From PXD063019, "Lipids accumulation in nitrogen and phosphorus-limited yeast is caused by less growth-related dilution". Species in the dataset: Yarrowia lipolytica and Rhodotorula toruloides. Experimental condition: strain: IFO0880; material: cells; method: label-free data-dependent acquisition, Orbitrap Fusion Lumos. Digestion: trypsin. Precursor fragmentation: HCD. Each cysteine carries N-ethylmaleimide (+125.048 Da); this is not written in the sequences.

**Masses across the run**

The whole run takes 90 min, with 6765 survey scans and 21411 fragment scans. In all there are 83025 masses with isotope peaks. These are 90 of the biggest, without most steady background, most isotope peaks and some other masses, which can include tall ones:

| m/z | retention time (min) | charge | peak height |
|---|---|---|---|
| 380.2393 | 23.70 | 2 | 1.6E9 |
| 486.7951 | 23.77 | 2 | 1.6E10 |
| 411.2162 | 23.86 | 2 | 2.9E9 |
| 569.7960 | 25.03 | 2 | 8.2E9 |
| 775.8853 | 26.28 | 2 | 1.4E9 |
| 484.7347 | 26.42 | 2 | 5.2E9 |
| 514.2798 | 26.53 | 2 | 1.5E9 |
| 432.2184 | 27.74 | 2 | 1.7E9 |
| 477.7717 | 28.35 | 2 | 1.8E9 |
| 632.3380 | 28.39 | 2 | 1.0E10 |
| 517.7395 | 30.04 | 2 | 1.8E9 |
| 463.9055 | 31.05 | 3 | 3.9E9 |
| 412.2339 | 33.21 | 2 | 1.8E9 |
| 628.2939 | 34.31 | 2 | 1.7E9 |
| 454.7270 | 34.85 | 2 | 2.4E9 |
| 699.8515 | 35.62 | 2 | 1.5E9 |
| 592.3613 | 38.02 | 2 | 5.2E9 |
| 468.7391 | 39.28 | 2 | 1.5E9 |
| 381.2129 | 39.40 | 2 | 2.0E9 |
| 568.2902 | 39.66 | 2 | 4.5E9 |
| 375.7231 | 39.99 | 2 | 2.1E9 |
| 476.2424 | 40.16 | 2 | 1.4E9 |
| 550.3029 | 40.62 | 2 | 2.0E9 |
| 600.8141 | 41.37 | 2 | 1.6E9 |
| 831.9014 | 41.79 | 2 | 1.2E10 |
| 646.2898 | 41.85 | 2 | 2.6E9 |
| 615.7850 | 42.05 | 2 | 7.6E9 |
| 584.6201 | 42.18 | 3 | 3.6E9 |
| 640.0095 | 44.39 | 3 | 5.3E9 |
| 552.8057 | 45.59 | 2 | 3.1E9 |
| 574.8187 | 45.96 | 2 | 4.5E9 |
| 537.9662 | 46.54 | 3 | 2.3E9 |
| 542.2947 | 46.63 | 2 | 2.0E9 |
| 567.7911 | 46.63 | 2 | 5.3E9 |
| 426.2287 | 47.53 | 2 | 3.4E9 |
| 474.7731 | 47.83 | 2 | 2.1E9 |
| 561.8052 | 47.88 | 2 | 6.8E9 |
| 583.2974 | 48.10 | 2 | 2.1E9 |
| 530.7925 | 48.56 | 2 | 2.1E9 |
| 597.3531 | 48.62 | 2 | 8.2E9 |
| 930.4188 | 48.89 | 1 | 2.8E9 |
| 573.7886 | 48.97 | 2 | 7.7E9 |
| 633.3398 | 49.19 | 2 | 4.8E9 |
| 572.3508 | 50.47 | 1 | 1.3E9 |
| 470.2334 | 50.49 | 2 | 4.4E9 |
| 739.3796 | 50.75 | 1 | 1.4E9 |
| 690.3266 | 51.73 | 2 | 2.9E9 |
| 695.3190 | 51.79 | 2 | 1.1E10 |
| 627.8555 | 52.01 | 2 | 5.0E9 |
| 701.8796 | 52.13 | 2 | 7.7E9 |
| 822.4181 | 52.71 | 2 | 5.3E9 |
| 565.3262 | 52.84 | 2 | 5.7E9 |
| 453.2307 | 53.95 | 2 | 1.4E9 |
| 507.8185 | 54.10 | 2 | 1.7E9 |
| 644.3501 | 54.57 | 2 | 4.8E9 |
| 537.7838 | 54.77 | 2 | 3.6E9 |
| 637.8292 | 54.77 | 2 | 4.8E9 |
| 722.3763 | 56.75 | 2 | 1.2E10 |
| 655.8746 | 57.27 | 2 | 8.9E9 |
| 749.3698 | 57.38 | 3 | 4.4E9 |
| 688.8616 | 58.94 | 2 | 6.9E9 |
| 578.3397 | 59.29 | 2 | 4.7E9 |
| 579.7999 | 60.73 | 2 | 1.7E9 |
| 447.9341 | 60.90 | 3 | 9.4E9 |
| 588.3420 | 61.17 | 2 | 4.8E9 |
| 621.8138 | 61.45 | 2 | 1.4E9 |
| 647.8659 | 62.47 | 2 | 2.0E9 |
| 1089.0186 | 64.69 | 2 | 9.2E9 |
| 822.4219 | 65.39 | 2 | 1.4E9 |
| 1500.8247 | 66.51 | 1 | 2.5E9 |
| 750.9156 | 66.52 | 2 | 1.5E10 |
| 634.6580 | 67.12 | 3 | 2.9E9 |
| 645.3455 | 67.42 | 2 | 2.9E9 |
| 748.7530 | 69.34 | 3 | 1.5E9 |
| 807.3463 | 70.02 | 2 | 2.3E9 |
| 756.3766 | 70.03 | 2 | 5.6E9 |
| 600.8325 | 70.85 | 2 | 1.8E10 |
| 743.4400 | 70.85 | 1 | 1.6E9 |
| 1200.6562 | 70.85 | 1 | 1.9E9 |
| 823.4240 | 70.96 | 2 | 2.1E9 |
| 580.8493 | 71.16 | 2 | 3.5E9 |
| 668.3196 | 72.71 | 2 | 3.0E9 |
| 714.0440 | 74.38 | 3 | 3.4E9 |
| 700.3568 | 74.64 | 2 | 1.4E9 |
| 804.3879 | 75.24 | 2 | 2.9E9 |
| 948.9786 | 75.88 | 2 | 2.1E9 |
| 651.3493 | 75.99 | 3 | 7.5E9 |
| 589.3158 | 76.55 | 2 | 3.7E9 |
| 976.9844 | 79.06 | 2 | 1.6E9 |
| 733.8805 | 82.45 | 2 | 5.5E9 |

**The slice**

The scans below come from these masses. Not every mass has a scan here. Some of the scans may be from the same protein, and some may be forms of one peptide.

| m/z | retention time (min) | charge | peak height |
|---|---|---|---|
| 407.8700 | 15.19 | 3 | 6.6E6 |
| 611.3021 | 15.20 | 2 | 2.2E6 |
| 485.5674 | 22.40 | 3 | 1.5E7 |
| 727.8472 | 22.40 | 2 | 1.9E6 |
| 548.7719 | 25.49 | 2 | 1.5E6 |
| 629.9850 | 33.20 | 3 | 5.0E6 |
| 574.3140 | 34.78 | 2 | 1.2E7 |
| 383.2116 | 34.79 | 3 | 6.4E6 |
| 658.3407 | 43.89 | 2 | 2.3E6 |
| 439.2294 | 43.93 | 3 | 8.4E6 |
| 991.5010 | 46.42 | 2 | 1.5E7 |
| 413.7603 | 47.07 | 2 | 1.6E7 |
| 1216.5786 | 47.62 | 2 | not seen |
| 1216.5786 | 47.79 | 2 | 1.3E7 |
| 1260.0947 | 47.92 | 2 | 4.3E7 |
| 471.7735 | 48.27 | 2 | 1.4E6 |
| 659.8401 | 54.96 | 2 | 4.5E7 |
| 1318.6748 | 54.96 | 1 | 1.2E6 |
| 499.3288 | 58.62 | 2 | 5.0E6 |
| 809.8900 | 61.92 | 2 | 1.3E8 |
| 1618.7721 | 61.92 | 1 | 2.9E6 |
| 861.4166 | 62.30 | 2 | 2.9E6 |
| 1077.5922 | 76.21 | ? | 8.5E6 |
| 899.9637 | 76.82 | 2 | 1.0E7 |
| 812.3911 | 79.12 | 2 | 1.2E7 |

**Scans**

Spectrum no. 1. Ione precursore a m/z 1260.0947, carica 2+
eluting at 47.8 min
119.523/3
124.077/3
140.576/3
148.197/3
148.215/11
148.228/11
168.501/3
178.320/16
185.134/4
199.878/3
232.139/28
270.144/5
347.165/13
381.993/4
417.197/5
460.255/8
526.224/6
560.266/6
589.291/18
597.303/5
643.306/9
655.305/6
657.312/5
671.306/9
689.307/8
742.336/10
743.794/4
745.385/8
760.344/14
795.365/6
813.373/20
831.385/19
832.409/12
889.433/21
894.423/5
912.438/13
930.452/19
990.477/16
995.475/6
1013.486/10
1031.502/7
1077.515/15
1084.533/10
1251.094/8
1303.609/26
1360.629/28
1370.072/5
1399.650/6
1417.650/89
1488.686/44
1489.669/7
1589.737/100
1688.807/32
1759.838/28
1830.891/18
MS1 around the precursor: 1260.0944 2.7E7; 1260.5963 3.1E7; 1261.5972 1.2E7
Leading candidate: SSIEGSQAAVTAGGPESTGSGVEIDGR
Match probability: 99%
From: BY PROTMAP: gi|472580369|gb|EMS18176.1| single-stranded DNA binding protein [Rhodosporidium toruloides NP11] gi|647402897|emb|CDR49083.1| RHTO0S23e00276g1_1 [Rhodosporidium toruloides] (FGENESH: predicted gene_5.184, A0A0K3CD13)
Identified fragments: y2+ 232.139 | y3+ 347.165 | y4+ 460.255 | y5+ 589.291 | y7+ 745.385 | y8+ 832.409 | y9+ 889.433 | y10+ 990.477 | y11+ 1077.515 | y13+ 1303.609 | y14+ 1360.629 | y15+ 1417.650 | y16+ 1488.686 | y17+ 1589.737 | y17++ 795.365 | y18+ 1688.807 | y19+ 1759.838 | y20+ 1830.891 | b4+ 417.197 | b7+ 689.307 | b8+ 760.344 | b9+ 831.385 | b10+ 930.452 | b11+ 1031.502 | y13-H2O++ 643.306 | y15-H2O+ 1399.650 | b3-H2O+ 270.144 | b7-H2O+ 671.306 | b8-H2O+ 742.336 | b9-H2O+ 813.373 | b10-H2O+ 912.438 | b11-H2O+ 1013.486 | b12-H2O+ 1084.533 | prec-H2O++ 1251.094

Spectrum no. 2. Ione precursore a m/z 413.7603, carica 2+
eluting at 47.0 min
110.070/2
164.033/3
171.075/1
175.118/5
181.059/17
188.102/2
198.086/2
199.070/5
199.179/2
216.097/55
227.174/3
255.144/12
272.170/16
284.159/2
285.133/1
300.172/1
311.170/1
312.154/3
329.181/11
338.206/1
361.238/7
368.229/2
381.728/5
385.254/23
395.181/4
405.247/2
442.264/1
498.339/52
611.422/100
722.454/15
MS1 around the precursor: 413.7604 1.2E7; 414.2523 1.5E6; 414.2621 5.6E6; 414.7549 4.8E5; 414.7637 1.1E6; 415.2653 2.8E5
Leading candidate: SQLLLPR
Match probability: 98%
From: Putative glycerol-3-phosphate O-acyltransferase (FGENESH: predicted gene_7.308, A0A0K3CHG4)
Identified fragments: y1+ 175.118 | y2+ 272.170 | y3+ 385.254 | y4+ 498.339 | y5+ 611.422 | b2+ 216.097 | b3+ 329.181 | b4+ 442.264 | y2-NH3+ 255.144 | y3-NH3+ 368.229 | y6-NH3+ 722.454 | b2-H2O+ 198.086 | b2-NH3+ 199.070 | b3-H2O+ 311.170 | b3-NH3+ 312.154 | a2+ 188.102 | prec-NH3++ 405.247 | int. LL-CO 199.179 | int. LL 227.174

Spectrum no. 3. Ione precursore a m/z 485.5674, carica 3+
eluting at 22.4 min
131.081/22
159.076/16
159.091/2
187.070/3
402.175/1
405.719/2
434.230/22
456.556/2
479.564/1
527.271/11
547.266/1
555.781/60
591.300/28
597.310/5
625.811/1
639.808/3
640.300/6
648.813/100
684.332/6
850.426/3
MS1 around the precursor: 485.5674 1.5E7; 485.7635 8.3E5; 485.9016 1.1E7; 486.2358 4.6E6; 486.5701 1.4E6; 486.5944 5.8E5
Leading candidate: SADAGWGGRPGGNPR
Match probability: 99%
From: BY PROTMAP: gi|472580369|gb|EMS18176.1| single-stranded DNA binding protein [Rhodosporidium toruloides NP11] gi|647402897|emb|CDR49083.1| RHTO0S23e00276g1_1 [Rhodosporidium toruloides] (FGENESH: predicted gene_5.184, A0A0K3CD13)
Identified fragments: y6+ 597.310 | y8++ 405.719 | y9++ 434.230 | y10++ 527.271 | y11++ 555.781 | y12++ 591.300 | y13++ 648.813 | y14++ 684.332 | y14+++ 456.556 | b2+ 159.076 | y9-NH3+ 850.426 | y11-NH3++ 547.266 | y13-H2O++ 639.808 | y13-NH3++ 640.300 | a2+ 131.081 | prec-H2O+++ 479.564 | int. AD 187.070 | immonium W 159.091

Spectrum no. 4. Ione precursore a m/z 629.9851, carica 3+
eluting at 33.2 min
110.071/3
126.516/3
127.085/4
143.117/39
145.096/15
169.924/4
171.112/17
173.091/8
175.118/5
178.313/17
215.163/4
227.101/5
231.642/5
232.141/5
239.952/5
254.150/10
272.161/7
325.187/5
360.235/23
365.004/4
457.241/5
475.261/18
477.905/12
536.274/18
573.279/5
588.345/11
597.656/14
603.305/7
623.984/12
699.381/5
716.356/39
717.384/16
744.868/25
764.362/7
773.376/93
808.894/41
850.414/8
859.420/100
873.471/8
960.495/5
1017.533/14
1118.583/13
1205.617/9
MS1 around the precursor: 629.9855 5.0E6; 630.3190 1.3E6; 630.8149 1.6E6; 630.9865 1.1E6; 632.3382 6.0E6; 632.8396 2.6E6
Leading candidate: AVTAGGPESTGSGVEIDGRK
Match probability: 99%
From: BY PROTMAP: gi|472580369|gb|EMS18176.1| single-stranded DNA binding protein [Rhodosporidium toruloides NP11] gi|647402897|emb|CDR49083.1| RHTO0S23e00276g1_1 [Rhodosporidium toruloides] (FGENESH: predicted gene_5.184, A0A0K3CD13)
Identified fragments: y3+ 360.235 | y4+ 475.261 | y5+ 588.345 | y6+ 717.384 | y8+ 873.471 | y9+ 960.495 | y10+ 1017.533 | y11+ 1118.583 | y12+ 1205.617 | y12++ 603.305 | y14++ 716.356 | y15++ 744.868 | y16++ 773.376 | y17++ 808.894 | y18++ 859.420 | y18+++ 573.279 | b2+ 171.112 | b3+ 272.161 | b6+ 457.241 | y6-H2O+ 699.381 | y16-H2O++ 764.362 | y18-H2O++ 850.414 | b3-H2O+ 254.150 | b4-H2O+ 325.187 | b7-H2O+ 536.274 | a2+ 143.117 | prec-H2O+++ 623.984 | int. TA-CO 145.096 | int. TA 173.091 | int. PE 227.101

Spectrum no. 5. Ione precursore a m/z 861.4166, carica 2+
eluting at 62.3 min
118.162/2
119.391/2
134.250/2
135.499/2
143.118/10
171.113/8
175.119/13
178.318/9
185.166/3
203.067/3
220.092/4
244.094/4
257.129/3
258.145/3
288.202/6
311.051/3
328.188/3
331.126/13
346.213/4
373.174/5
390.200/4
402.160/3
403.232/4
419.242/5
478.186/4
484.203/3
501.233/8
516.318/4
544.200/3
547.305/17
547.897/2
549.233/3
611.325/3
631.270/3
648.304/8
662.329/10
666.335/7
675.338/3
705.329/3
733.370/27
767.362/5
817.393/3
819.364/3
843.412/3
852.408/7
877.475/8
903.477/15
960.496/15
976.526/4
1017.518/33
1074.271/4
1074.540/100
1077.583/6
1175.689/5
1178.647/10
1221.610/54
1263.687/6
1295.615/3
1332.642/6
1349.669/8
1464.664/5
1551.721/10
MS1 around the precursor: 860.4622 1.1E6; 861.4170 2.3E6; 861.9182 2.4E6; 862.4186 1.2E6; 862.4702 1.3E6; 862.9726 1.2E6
Leading candidate: AVSDQFGGGGIADQMIR
Match probability: 99%
From: Chloride channel protein (FGENESH: predicted gene_6.310, A0A0K3CG23)
Identified fragments: y1+ 175.119 | y2+ 288.202 | y3+ 419.242 | y4+ 547.305 | y5+ 662.329 | y6+ 733.370 | y8+ 903.477 | y9+ 960.496 | y10+ 1017.518 | y11+ 1074.540 | y12+ 1221.610 | y13+ 1349.669 | y13++ 675.338 | y15+ 1551.721 | b2+ 171.113 | b3+ 258.145 | b4+ 373.174 | b5+ 501.233 | b6+ 648.304 | b7+ 705.329 | b9+ 819.364 | y13-NH3+ 1332.642 | y13-H2O++ 666.335 | y15-H2O++ 767.362 | y16-NH3++ 817.393 | b5-NH3+ 484.203 | b6-NH3+ 631.270 | a2+ 143.118 | prec-H2O++ 852.408 | int. SD 203.067 | int. DQ 244.094 | int. SDQ 331.126

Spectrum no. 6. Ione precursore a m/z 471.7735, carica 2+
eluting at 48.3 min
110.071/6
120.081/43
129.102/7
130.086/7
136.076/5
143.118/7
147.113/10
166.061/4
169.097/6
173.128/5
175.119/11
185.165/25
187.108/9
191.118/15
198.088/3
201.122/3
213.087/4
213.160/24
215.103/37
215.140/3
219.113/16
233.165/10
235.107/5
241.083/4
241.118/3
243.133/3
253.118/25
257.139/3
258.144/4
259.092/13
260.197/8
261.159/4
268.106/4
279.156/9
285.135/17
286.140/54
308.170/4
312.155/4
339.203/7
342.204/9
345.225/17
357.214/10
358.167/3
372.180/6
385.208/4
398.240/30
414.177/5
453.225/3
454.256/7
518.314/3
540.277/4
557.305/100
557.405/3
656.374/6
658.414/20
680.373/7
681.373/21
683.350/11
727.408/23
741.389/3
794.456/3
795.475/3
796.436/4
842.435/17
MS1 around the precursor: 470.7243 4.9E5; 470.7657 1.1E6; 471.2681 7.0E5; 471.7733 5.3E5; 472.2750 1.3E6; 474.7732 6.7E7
Leading candidate: FHEIGVLK
Match probability: 95%
From: RHTO0S03e02190g1_1 (RHTO0S_03e02190g, A0A061ARS6)
Identified fragments: y1+ 147.113 | y2+ 260.197 | y6+ 658.414 | y7+ 795.475 | y7++ 398.240 | b2+ 285.135 | b3+ 414.177 | b6+ 683.350 | b7+ 796.436 | y1-H2O+ 129.102 | y1-NH3+ 130.086 | a2+ 257.139 | immonium H 110.071 | immonium F 120.081

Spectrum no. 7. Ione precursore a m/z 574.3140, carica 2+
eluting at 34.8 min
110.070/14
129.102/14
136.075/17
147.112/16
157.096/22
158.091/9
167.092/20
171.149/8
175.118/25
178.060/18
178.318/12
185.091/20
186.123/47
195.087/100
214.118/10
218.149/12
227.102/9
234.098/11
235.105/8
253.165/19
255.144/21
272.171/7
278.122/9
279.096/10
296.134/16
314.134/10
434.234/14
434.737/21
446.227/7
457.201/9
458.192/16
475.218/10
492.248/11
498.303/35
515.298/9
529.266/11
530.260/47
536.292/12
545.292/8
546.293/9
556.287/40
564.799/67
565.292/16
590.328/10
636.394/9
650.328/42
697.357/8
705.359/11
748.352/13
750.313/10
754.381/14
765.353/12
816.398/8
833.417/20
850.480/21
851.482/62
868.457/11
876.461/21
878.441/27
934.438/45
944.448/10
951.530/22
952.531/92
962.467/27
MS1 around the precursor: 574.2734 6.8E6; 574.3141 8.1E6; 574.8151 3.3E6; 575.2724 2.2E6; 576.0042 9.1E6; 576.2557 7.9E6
Leading candidate: LRLDYSQPR
Match probability: 98%
From: BY PROTMAP: gi|472580369|gb|EMS18176.1| single-stranded DNA binding protein [Rhodosporidium toruloides NP11] gi|647402897|emb|CDR49083.1| RHTO0S23e00276g1_1 [Rhodosporidium toruloides] (FGENESH: predicted gene_5.184, A0A0K3CD13)
Identified fragments: y1+ 175.118 | y2+ 272.171 | y5+ 650.328 | y6+ 765.353 | y7+ 878.441 | b4+ 498.303 | b7+ 876.461 | y1-NH3+ 158.091 | y2-NH3+ 255.144 | b2-NH3+ 253.165 | immonium Y 136.075

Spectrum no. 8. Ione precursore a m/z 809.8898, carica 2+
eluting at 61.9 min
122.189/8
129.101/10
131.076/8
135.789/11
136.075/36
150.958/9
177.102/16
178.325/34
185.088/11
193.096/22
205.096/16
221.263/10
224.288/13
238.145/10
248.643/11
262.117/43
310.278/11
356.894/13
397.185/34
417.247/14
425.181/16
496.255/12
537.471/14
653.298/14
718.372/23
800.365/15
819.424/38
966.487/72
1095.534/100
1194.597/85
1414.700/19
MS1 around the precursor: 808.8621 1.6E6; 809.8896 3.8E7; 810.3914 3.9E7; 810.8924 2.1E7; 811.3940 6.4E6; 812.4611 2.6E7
Leading candidate: GFGYVEFTTAEAAQK
Match probability: 99%
From: BY PROTMAP: gi|472580369|gb|EMS18176.1| single-stranded DNA binding protein [Rhodosporidium toruloides NP11] gi|647402897|emb|CDR49083.1| RHTO0S23e00276g1_1 [Rhodosporidium toruloides] (FGENESH: predicted gene_5.184, A0A0K3CD13)
Identified fragments: y4+ 417.247 | y7+ 718.372 | y8+ 819.424 | y9+ 966.487 | y10+ 1095.534 | y11+ 1194.597 | y13+ 1414.700 | b2+ 205.096 | b3+ 262.117 | b4+ 425.181 | b6+ 653.298 | b7+ 800.365 | y1-H2O+ 129.101 | a2+ 177.102 | a4+ 397.185 | immonium Y 136.075

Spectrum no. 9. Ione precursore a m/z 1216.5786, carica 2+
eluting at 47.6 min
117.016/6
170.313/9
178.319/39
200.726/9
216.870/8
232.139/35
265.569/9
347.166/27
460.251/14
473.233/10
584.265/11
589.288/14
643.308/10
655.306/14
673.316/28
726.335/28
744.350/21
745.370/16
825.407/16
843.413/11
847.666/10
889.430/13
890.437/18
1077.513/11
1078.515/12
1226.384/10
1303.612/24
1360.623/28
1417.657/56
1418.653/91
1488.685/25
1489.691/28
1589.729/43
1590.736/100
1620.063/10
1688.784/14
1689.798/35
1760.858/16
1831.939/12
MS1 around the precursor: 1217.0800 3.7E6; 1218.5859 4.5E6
Compared with scan 1, this peptide measures about 87.03 Da lighter. The peaks in common include that scan's y9+, y11+, y13+, y14+, y15+, y16+, y17+ and y18+. Moved by the same mass: that scan's b8+ to 673.316 (b7+ here), b9+ to 744.350 (b8+ here), b10+ to 843.413 (b9+ here).
Leading candidate: SIEGSQAAVTAGGPESTGSGVEIDGR
Match probability: 99%
From: BY PROTMAP: gi|472580369|gb|EMS18176.1| single-stranded DNA binding protein [Rhodosporidium toruloides NP11] gi|647402897|emb|CDR49083.1| RHTO0S23e00276g1_1 [Rhodosporidium toruloides] (FGENESH: predicted gene_5.184, A0A0K3CD13)
Identified fragments: y2+ 232.139 | y3+ 347.166 | y4+ 460.251 | y5+ 589.288 | y7+ 745.370 | y9+ 889.430 | y11+ 1077.513 | y13+ 1303.612 | y14+ 1360.623 | y15+ 1417.657 | y16+ 1488.685 | y17+ 1589.729 | y18+ 1688.784 | b7+ 673.316 | b8+ 744.350 | b9+ 843.413 | y13-H2O++ 643.308 | b6-H2O+ 584.265 | b7-H2O+ 655.306 | b8-H2O+ 726.335 | b9-H2O+ 825.407 | y11+ isotope 1078.515 | y15+ isotope 1418.653 | y16+ isotope 1489.691

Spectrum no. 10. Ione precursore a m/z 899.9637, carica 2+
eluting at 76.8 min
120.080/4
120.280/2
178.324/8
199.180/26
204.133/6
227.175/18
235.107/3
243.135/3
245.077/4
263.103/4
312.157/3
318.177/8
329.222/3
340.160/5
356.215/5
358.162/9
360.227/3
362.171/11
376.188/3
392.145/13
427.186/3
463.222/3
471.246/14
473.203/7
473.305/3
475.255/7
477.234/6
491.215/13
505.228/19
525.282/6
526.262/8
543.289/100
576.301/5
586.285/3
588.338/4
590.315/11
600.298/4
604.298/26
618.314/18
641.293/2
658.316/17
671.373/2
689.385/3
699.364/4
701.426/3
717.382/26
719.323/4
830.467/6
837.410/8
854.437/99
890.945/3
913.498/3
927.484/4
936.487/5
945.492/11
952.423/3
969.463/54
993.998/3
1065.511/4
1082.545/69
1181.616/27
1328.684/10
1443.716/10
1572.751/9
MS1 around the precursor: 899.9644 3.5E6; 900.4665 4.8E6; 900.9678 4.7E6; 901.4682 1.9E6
Leading candidate: IIEDFVLDPVDPQNGK
Match probability: 99%
From: RHTO0S03e02190g1_1 (RHTO0S_03e02190g, A0A061ARS6)
Identified fragments: y2+ 204.133 | y3+ 318.177 | y5+ 543.289 | y6+ 658.316 | y8+ 854.437 | y9+ 969.463 | y10+ 1082.545 | y11+ 1181.616 | y12+ 1328.684 | y13+ 1443.716 | y14+ 1572.751 | b2+ 227.175 | b3+ 356.215 | b4+ 471.246 | b5+ 618.314 | b6+ 717.382 | b7+ 830.467 | b8+ 945.492 | y5-NH3+ 526.262 | y6-NH3+ 641.293 | y8-NH3+ 837.410 | b5-H2O+ 600.298 | b8-H2O+ 927.484 | a2+ 199.180 | a5+ 590.315 | a6+ 689.385 | int. DF-CO 235.107 | int. IE 243.135 | int. ED 245.077 | int. DF 263.103 | int. DPV 312.157 | int. PQN 340.160 | int. IED 358.162 | int. FVL 360.227 | int. DFV 362.171 | int. EDF 392.145 | int. DFVL 475.255 | int. EDFV 491.215 | int. IEDF 505.228 | immonium F 120.080

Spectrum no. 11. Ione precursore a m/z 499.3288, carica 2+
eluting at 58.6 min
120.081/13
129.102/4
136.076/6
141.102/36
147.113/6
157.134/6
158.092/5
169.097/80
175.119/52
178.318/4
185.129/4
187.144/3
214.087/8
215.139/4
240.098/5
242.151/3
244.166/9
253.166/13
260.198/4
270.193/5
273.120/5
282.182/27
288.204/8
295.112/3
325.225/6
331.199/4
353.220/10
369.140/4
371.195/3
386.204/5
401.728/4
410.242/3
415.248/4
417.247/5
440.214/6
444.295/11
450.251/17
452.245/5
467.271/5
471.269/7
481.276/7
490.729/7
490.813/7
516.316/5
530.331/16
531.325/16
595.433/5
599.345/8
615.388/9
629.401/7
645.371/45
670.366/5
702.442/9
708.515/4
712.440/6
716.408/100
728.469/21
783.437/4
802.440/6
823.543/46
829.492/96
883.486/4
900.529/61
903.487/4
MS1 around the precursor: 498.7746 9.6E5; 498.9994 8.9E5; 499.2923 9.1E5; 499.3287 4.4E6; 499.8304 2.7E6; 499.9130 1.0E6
Leading candidate: LRIVLLDR
Match probability: 95%
From: BY PROTMAP: gi|342320542|gb|EGU12482.1| Parotid hormone [Rhodotorula glutinis ATCC 204091] (FGENESH: predicted gene_7.101, A0A0K3CH55)
Identified fragments: y1+ 175.119 | y4+ 516.316 | y5+ 615.388 | y6+ 728.469 | b2+ 270.193 | b5+ 595.433 | b6+ 708.515 | b7+ 823.543 | y1-NH3+ 158.092 | y2-NH3+ 273.120 | y3-NH3+ 386.204 | b2-NH3+ 253.166 | prec-NH3++ 490.813

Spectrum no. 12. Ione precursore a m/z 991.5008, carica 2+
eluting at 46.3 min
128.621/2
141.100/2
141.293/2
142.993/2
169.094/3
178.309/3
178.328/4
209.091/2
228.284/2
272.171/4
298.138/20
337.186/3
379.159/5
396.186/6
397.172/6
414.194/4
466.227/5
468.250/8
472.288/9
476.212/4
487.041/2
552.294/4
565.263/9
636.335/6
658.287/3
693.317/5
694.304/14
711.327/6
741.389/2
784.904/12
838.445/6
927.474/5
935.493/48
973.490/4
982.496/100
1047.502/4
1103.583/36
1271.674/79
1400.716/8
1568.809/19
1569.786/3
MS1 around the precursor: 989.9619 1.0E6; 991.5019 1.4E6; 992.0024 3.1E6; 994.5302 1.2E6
Leading candidate: QPSTPAEPAPAPPPGDSLPR
Match probability: 99%
From: Putative glycerol-3-phosphate O-acyltransferase (FGENESH: predicted gene_7.308, A0A0K3CHG4)
Identified fragments: y2+ 272.171 | y4+ 472.288 | y7+ 741.389 | y8+ 838.445 | y9+ 935.493 | y11+ 1103.583 | y11++ 552.294 | y13+ 1271.674 | y13++ 636.335 | y14+ 1400.716 | y16+ 1568.809 | y16++ 784.904 | y19++ 927.474 | b4+ 414.194 | b7+ 711.327 | b11+ 1047.502 | b2-NH3+ 209.091 | b4-H2O+ 396.186 | b4-NH3+ 397.172 | b6-NH3+ 565.263 | b7-H2O+ 693.317 | b7-NH3+ 694.304 | prec-H2O++ 982.496 | int. PAE 298.138 | int. PAPA 337.186 | int. PAEPA 466.227

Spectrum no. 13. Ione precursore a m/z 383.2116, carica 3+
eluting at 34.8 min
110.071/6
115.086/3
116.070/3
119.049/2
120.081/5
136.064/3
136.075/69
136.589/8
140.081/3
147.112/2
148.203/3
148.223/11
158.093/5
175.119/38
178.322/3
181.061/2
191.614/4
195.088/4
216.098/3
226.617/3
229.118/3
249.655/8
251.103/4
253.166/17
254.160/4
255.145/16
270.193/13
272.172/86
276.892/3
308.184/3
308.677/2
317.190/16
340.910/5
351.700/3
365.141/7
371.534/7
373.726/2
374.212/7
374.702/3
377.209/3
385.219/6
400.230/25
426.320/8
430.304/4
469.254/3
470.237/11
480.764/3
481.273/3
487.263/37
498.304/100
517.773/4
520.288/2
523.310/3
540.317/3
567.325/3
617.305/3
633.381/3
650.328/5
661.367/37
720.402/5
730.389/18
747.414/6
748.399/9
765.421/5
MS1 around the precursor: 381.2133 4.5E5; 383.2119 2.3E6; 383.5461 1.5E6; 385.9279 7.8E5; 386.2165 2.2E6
The same neutral mass as scan 7, in a different charge state and at about the same time. Shared peaks include scan 7's b4+, y1+, y2+ and y5+.
Leading candidate: LRLDYSQPR
Match probability: 99%
From: BY PROTMAP: gi|472580369|gb|EMS18176.1| single-stranded DNA binding protein [Rhodosporidium toruloides NP11] gi|647402897|emb|CDR49083.1| RHTO0S23e00276g1_1 [Rhodosporidium toruloides] (FGENESH: predicted gene_5.184, A0A0K3CD13)
Identified fragments: y1+ 175.119 | y2+ 272.172 | y2++ 136.589 | y3+ 400.230 | y4+ 487.263 | y5+ 650.328 | y8++ 517.773 | b2+ 270.193 | b4+ 498.304 | b4++ 249.655 | b5+ 661.367 | b6+ 748.399 | b6++ 374.702 | y1-NH3+ 158.093 | y2-H2O+ 254.160 | y2-NH3+ 255.145 | y4-H2O+ 469.254 | y4-NH3+ 470.237 | b2-NH3+ 253.166 | b4-NH3+ 481.273 | b6-H2O+ 730.389 | a6+ 720.402 | prec-H2O+++ 377.209 | int. SQ 216.098 | int. LD 229.118 | int. YS 251.103 | int. RLD 385.219 | immonium Y 136.075

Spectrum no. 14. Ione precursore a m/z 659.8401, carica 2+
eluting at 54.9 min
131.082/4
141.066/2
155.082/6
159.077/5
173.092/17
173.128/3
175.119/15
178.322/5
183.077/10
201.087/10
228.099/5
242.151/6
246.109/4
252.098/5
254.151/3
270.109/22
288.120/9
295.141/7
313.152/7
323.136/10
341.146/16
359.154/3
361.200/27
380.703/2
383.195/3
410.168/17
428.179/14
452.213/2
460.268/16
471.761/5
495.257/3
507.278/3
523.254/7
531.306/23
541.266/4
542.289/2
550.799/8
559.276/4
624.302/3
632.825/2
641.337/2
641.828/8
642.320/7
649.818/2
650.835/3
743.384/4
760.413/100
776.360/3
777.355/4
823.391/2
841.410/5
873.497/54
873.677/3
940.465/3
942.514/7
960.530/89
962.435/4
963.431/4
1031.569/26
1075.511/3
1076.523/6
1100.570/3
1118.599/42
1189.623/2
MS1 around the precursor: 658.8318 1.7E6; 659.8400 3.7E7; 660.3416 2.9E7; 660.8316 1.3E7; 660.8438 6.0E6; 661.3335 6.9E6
Leading candidate: EASASLTQAVWR
Match probability: 99%
From: Chloride channel protein (FGENESH: predicted gene_6.310, A0A0K3CG23)
Identified fragments: y1+ 175.119 | y2+ 361.200 | y3+ 460.268 | y4+ 531.306 | y6+ 760.413 | y7+ 873.497 | y8+ 960.530 | y9+ 1031.569 | y10+ 1118.599 | b2+ 201.087 | b3+ 288.120 | b4+ 359.154 | b6+ 559.276 | y6-NH3+ 743.384 | y8-H2O+ 942.514 | y8-H2O++ 471.761 | y9-H2O++ 507.278 | y10-H2O++ 550.799 | b2-H2O+ 183.077 | b3-H2O+ 270.109 | b4-H2O+ 341.146 | b5-H2O+ 428.179 | b6-H2O+ 541.266 | b9-H2O+ 841.410 | a2+ 173.092 | prec-H2O++ 650.835 | int. AS-CO 131.082 | int. AS-H2O 141.066 | int. AS 159.077 | int. SAS-H2O 228.099 | int. SAS 246.109

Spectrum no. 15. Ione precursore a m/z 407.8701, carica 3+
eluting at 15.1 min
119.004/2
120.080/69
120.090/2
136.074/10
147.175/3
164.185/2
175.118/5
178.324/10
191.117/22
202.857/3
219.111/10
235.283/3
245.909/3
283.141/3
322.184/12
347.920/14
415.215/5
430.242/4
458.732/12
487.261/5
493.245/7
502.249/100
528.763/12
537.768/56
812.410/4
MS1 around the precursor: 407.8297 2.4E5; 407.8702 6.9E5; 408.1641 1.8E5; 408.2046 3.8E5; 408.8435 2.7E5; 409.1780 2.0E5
Leading candidate: FASSADRGPGTR
Match probability: 99%
From: RRM domain-containing protein (AAT19DRAFT_11584, A0A2S9ZW00)
Identified fragments: y1+ 175.118 | y4+ 430.242 | y5+ 487.261 | y6++ 322.184 | y8++ 415.215 | y9++ 458.732 | y10++ 502.249 | y11++ 537.768 | b2+ 219.111 | y10-H2O++ 493.245 | y11-H2O++ 528.763 | a2+ 191.117 | immonium F 120.080

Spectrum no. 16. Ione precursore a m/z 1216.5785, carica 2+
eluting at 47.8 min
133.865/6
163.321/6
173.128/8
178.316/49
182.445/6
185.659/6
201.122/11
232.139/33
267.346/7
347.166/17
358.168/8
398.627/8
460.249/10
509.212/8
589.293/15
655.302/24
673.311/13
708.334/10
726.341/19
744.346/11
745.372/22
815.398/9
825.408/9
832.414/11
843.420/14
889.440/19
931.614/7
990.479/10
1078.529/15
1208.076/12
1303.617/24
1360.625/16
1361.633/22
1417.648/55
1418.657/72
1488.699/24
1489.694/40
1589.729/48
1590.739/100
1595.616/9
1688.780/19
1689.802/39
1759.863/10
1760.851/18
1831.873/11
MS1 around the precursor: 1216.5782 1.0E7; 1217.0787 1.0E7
Same precursor as scan 9 and at about the same time. Recurring here: that scan's y7+, y9+, y13+, y14+, y15+, y16+, y17+ and y18+.
Leading candidate: SIEGSQAAVTAGGPESTGSGVEIDGR
Match probability: 99%
From: BY PROTMAP: gi|472580369|gb|EMS18176.1| single-stranded DNA binding protein [Rhodosporidium toruloides NP11] gi|647402897|emb|CDR49083.1| RHTO0S23e00276g1_1 [Rhodosporidium toruloides] (FGENESH: predicted gene_5.184, A0A0K3CD13)
Identified fragments: y2+ 232.139 | y3+ 347.166 | y4+ 460.249 | y5+ 589.293 | y7+ 745.372 | y8+ 832.414 | y9+ 889.440 | y10+ 990.479 | y13+ 1303.617 | y14+ 1360.625 | y15+ 1417.648 | y16+ 1488.699 | y17+ 1589.729 | y18+ 1688.780 | y19+ 1759.863 | b2+ 201.122 | b7+ 673.311 | b8+ 744.346 | b9+ 843.420 | y8-NH3+ 815.398 | b7-H2O+ 655.302 | b8-H2O+ 726.341 | b9-H2O+ 825.408 | a2+ 173.128 | prec-NH3++ 1208.076 | int. SQAA 358.168 | y14+ isotope 1361.633 | y15+ isotope 1418.657 | y16+ isotope 1489.694

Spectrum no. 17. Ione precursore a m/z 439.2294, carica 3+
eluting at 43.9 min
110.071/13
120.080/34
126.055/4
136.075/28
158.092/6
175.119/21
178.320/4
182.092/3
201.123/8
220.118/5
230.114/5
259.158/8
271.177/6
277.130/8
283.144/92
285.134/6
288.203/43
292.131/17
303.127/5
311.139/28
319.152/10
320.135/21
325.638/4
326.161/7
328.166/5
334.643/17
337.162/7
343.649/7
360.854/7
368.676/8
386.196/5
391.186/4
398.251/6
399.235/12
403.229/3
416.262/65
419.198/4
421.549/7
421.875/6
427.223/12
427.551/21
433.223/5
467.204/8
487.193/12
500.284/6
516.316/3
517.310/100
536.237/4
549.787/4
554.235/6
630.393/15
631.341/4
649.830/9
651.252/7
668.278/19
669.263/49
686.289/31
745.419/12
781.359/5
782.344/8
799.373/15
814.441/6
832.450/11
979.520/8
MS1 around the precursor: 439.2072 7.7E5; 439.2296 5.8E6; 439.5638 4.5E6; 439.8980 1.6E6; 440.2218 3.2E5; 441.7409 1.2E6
Leading candidate: QAHFSDLTQIR
Match probability: 99%
From: Putative glycerol-3-phosphate O-acyltransferase (FGENESH: predicted gene_7.308, A0A0K3CHG4)
Identified fragments: y1+ 175.119 | y2+ 288.203 | y3+ 416.262 | y4+ 517.310 | y4++ 259.158 | y5+ 630.393 | y6+ 745.419 | y7+ 832.450 | y8+ 979.520 | b3+ 337.162 | b6+ 686.289 | b6++ 343.649 | b7+ 799.373 | y1-NH3+ 158.092 | y2-NH3+ 271.177 | y3-H2O+ 398.251 | y3-NH3+ 399.235 | y4-NH3+ 500.284 | y7-H2O+ 814.441 | y9-H2O++ 549.787 | b2-H2O+ 182.092 | b3-H2O+ 319.152 | b3-NH3+ 320.135 | b4-NH3+ 467.204 | b5-NH3+ 554.235 | b5-H2O++ 277.130 | b6-H2O+ 668.278 | b6-NH3+ 669.263 | b6-H2O++ 334.643 | b7-H2O+ 781.359 | b7-NH3+ 782.344 | b7-H2O++ 391.186 | prec-H2O+++ 433.223 | int. TQ 230.114 | int. HF 285.134 | int. HFSD 487.193 | immonium H 110.071 | immonium F 120.080

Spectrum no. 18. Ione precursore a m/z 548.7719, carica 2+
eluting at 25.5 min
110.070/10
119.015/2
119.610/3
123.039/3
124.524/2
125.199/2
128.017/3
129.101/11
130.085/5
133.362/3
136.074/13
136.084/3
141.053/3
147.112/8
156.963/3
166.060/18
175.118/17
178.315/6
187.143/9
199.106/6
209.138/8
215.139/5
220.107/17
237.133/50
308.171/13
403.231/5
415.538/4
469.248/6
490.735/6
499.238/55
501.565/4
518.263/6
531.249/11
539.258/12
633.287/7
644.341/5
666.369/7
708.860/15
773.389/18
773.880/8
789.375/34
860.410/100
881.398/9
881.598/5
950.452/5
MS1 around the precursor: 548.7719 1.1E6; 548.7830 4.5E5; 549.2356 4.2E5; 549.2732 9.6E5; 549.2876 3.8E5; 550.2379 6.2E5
Leading candidate: VHAGVDDIDR
Match probability: 99%
From: BY PROTMAP: gi|472584333|gb|EMS21927.1| Rho guanyl-nucleotide exchange factor [Rhodosporidium toruloides NP11] gi|647395334|emb|CDR36662.1| RHTO0S02e05182g1_1 [Rhodosporidium toruloides] (FGENESH: predicted gene_8.330, A0A0K3CFW5)
Identified fragments: y1+ 175.118 | y3+ 403.231 | y4+ 518.263 | y5+ 633.287 | y7+ 789.375 | y8+ 860.410 | y9++ 499.238 | b2+ 237.133 | b3+ 308.171 | a2+ 209.138 | immonium H 110.070

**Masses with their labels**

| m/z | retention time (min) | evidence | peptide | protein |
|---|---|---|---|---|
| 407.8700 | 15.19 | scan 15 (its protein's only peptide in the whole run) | FASSADRGPGTR | RRM domain-containing protein (A0A2S9ZW00) (rests on one peptide) |
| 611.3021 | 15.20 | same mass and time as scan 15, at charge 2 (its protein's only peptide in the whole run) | FASSADRGPGTR | RRM domain-containing protein (A0A2S9ZW00) (rests on one peptide) |
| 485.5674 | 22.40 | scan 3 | SADAGWGGRPGGNPR | BY PROTMAP: gi|472580369|gb|EMS18176.1| single-stranded DNA binding protein [Rhodosporidium toruloides NP11] gi|647402897|emb|CDR49083.1| RHTO0S23e00276g1_1 [Rhodosporidium toruloides] (A0A0K3CD13) |
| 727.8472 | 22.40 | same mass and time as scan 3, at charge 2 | SADAGWGGRPGGNPR | BY PROTMAP: gi|472580369|gb|EMS18176.1| single-stranded DNA binding protein [Rhodosporidium toruloides NP11] gi|647402897|emb|CDR49083.1| RHTO0S23e00276g1_1 [Rhodosporidium toruloides] (A0A0K3CD13) |
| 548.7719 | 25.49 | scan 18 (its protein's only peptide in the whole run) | VHAGVDDIDR | BY PROTMAP: gi|472584333|gb|EMS21927.1| Rho guanyl-nucleotide exchange factor [Rhodosporidium toruloides NP11] gi|647395334|emb|CDR36662.1| RHTO0S02e05182g1_1 [Rhodosporidium toruloides] (A0A0K3CFW5) (rests on one peptide) |
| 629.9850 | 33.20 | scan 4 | AVTAGGPESTGSGVEIDGRK | BY PROTMAP: gi|472580369|gb|EMS18176.1| single-stranded DNA binding protein [Rhodosporidium toruloides NP11] gi|647402897|emb|CDR49083.1| RHTO0S23e00276g1_1 [Rhodosporidium toruloides] (A0A0K3CD13) |
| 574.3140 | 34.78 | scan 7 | LRLDYSQPR | BY PROTMAP: gi|472580369|gb|EMS18176.1| single-stranded DNA binding protein [Rhodosporidium toruloides NP11] gi|647402897|emb|CDR49083.1| RHTO0S23e00276g1_1 [Rhodosporidium toruloides] (A0A0K3CD13) |
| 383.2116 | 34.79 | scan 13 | LRLDYSQPR | BY PROTMAP: gi|472580369|gb|EMS18176.1| single-stranded DNA binding protein [Rhodosporidium toruloides NP11] gi|647402897|emb|CDR49083.1| RHTO0S23e00276g1_1 [Rhodosporidium toruloides] (A0A0K3CD13) |
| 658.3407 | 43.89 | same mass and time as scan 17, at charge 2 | QAHFSDLTQIR | Putative glycerol-3-phosphate O-acyltransferase (A0A0K3CHG4) |
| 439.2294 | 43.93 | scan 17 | QAHFSDLTQIR | Putative glycerol-3-phosphate O-acyltransferase (A0A0K3CHG4) |
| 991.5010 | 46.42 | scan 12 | QPSTPAEPAPAPPPGDSLPR | Putative glycerol-3-phosphate O-acyltransferase (A0A0K3CHG4) |
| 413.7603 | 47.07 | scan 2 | SQLLLPR | Putative glycerol-3-phosphate O-acyltransferase (A0A0K3CHG4) |
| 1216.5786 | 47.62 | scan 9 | SIEGSQAAVTAGGPESTGSGVEIDGR | BY PROTMAP: gi|472580369|gb|EMS18176.1| single-stranded DNA binding protein [Rhodosporidium toruloides NP11] gi|647402897|emb|CDR49083.1| RHTO0S23e00276g1_1 [Rhodosporidium toruloides] (A0A0K3CD13) |
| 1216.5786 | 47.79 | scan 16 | SIEGSQAAVTAGGPESTGSGVEIDGR | BY PROTMAP: gi|472580369|gb|EMS18176.1| single-stranded DNA binding protein [Rhodosporidium toruloides NP11] gi|647402897|emb|CDR49083.1| RHTO0S23e00276g1_1 [Rhodosporidium toruloides] (A0A0K3CD13) |
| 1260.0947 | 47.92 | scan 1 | SSIEGSQAAVTAGGPESTGSGVEIDGR | BY PROTMAP: gi|472580369|gb|EMS18176.1| single-stranded DNA binding protein [Rhodosporidium toruloides NP11] gi|647402897|emb|CDR49083.1| RHTO0S23e00276g1_1 [Rhodosporidium toruloides] (A0A0K3CD13) |
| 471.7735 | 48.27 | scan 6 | FHEIGVLK | RHTO0S03e02190g1_1 (A0A061ARS6) |
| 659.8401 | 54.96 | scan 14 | EASASLTQAVWR | Chloride channel protein (A0A0K3CG23) |
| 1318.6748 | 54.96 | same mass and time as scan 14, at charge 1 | EASASLTQAVWR | Chloride channel protein (A0A0K3CG23) |
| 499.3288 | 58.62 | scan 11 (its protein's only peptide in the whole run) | LRIVLLDR | BY PROTMAP: gi|342320542|gb|EGU12482.1| Parotid hormone [Rhodotorula glutinis ATCC 204091] (A0A0K3CH55) (rests on one peptide) |
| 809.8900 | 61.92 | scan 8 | GFGYVEFTTAEAAQK | BY PROTMAP: gi|472580369|gb|EMS18176.1| single-stranded DNA binding protein [Rhodosporidium toruloides NP11] gi|647402897|emb|CDR49083.1| RHTO0S23e00276g1_1 [Rhodosporidium toruloides] (A0A0K3CD13) |
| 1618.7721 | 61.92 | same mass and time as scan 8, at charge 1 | GFGYVEFTTAEAAQK | BY PROTMAP: gi|472580369|gb|EMS18176.1| single-stranded DNA binding protein [Rhodosporidium toruloides NP11] gi|647402897|emb|CDR49083.1| RHTO0S23e00276g1_1 [Rhodosporidium toruloides] (A0A0K3CD13) |
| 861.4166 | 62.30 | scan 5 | AVSDQFGGGGIADQMIR | Chloride channel protein (A0A0K3CG23) |
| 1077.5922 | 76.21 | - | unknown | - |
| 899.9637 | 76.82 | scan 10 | IIEDFVLDPVDPQNGK | RHTO0S03e02190g1_1 (A0A061ARS6) |
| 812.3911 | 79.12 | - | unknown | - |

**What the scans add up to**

- Scans 1, 3, 4, 7, 8, 9, 13 and 16: 6 peptides of BY PROTMAP: gi|472580369|gb|EMS18176.1| single-stranded DNA binding protein [Rhodosporidium toruloides NP11] gi|647402897|emb|CDR49083.1| RHTO0S23e00276g1_1 [Rhodosporidium toruloides] (FGENESH: predicted gene_5.184, A0A0K3CD13). These scans cover residues 316-330, 424-460 and 513-527 of its 544 residues.
- Scans 2, 12 and 17: 3 peptides of Putative glycerol-3-phosphate O-acyltransferase (FGENESH: predicted gene_7.308, A0A0K3CHG4). These scans cover residues 73-83, 97-116 and 309-315 of its 906 residues.
- Scans 5 and 14: 2 peptides of Chloride channel protein (FGENESH: predicted gene_6.310, A0A0K3CG23). These scans cover residues 269-280 and 1356-1372 of its 1632 residues.
- Scans 6 and 10: 2 peptides of RHTO0S03e02190g1_1 (RHTO0S_03e02190g, A0A061ARS6). These scans cover residues 119-126 and 952-967 of its 1215 residues.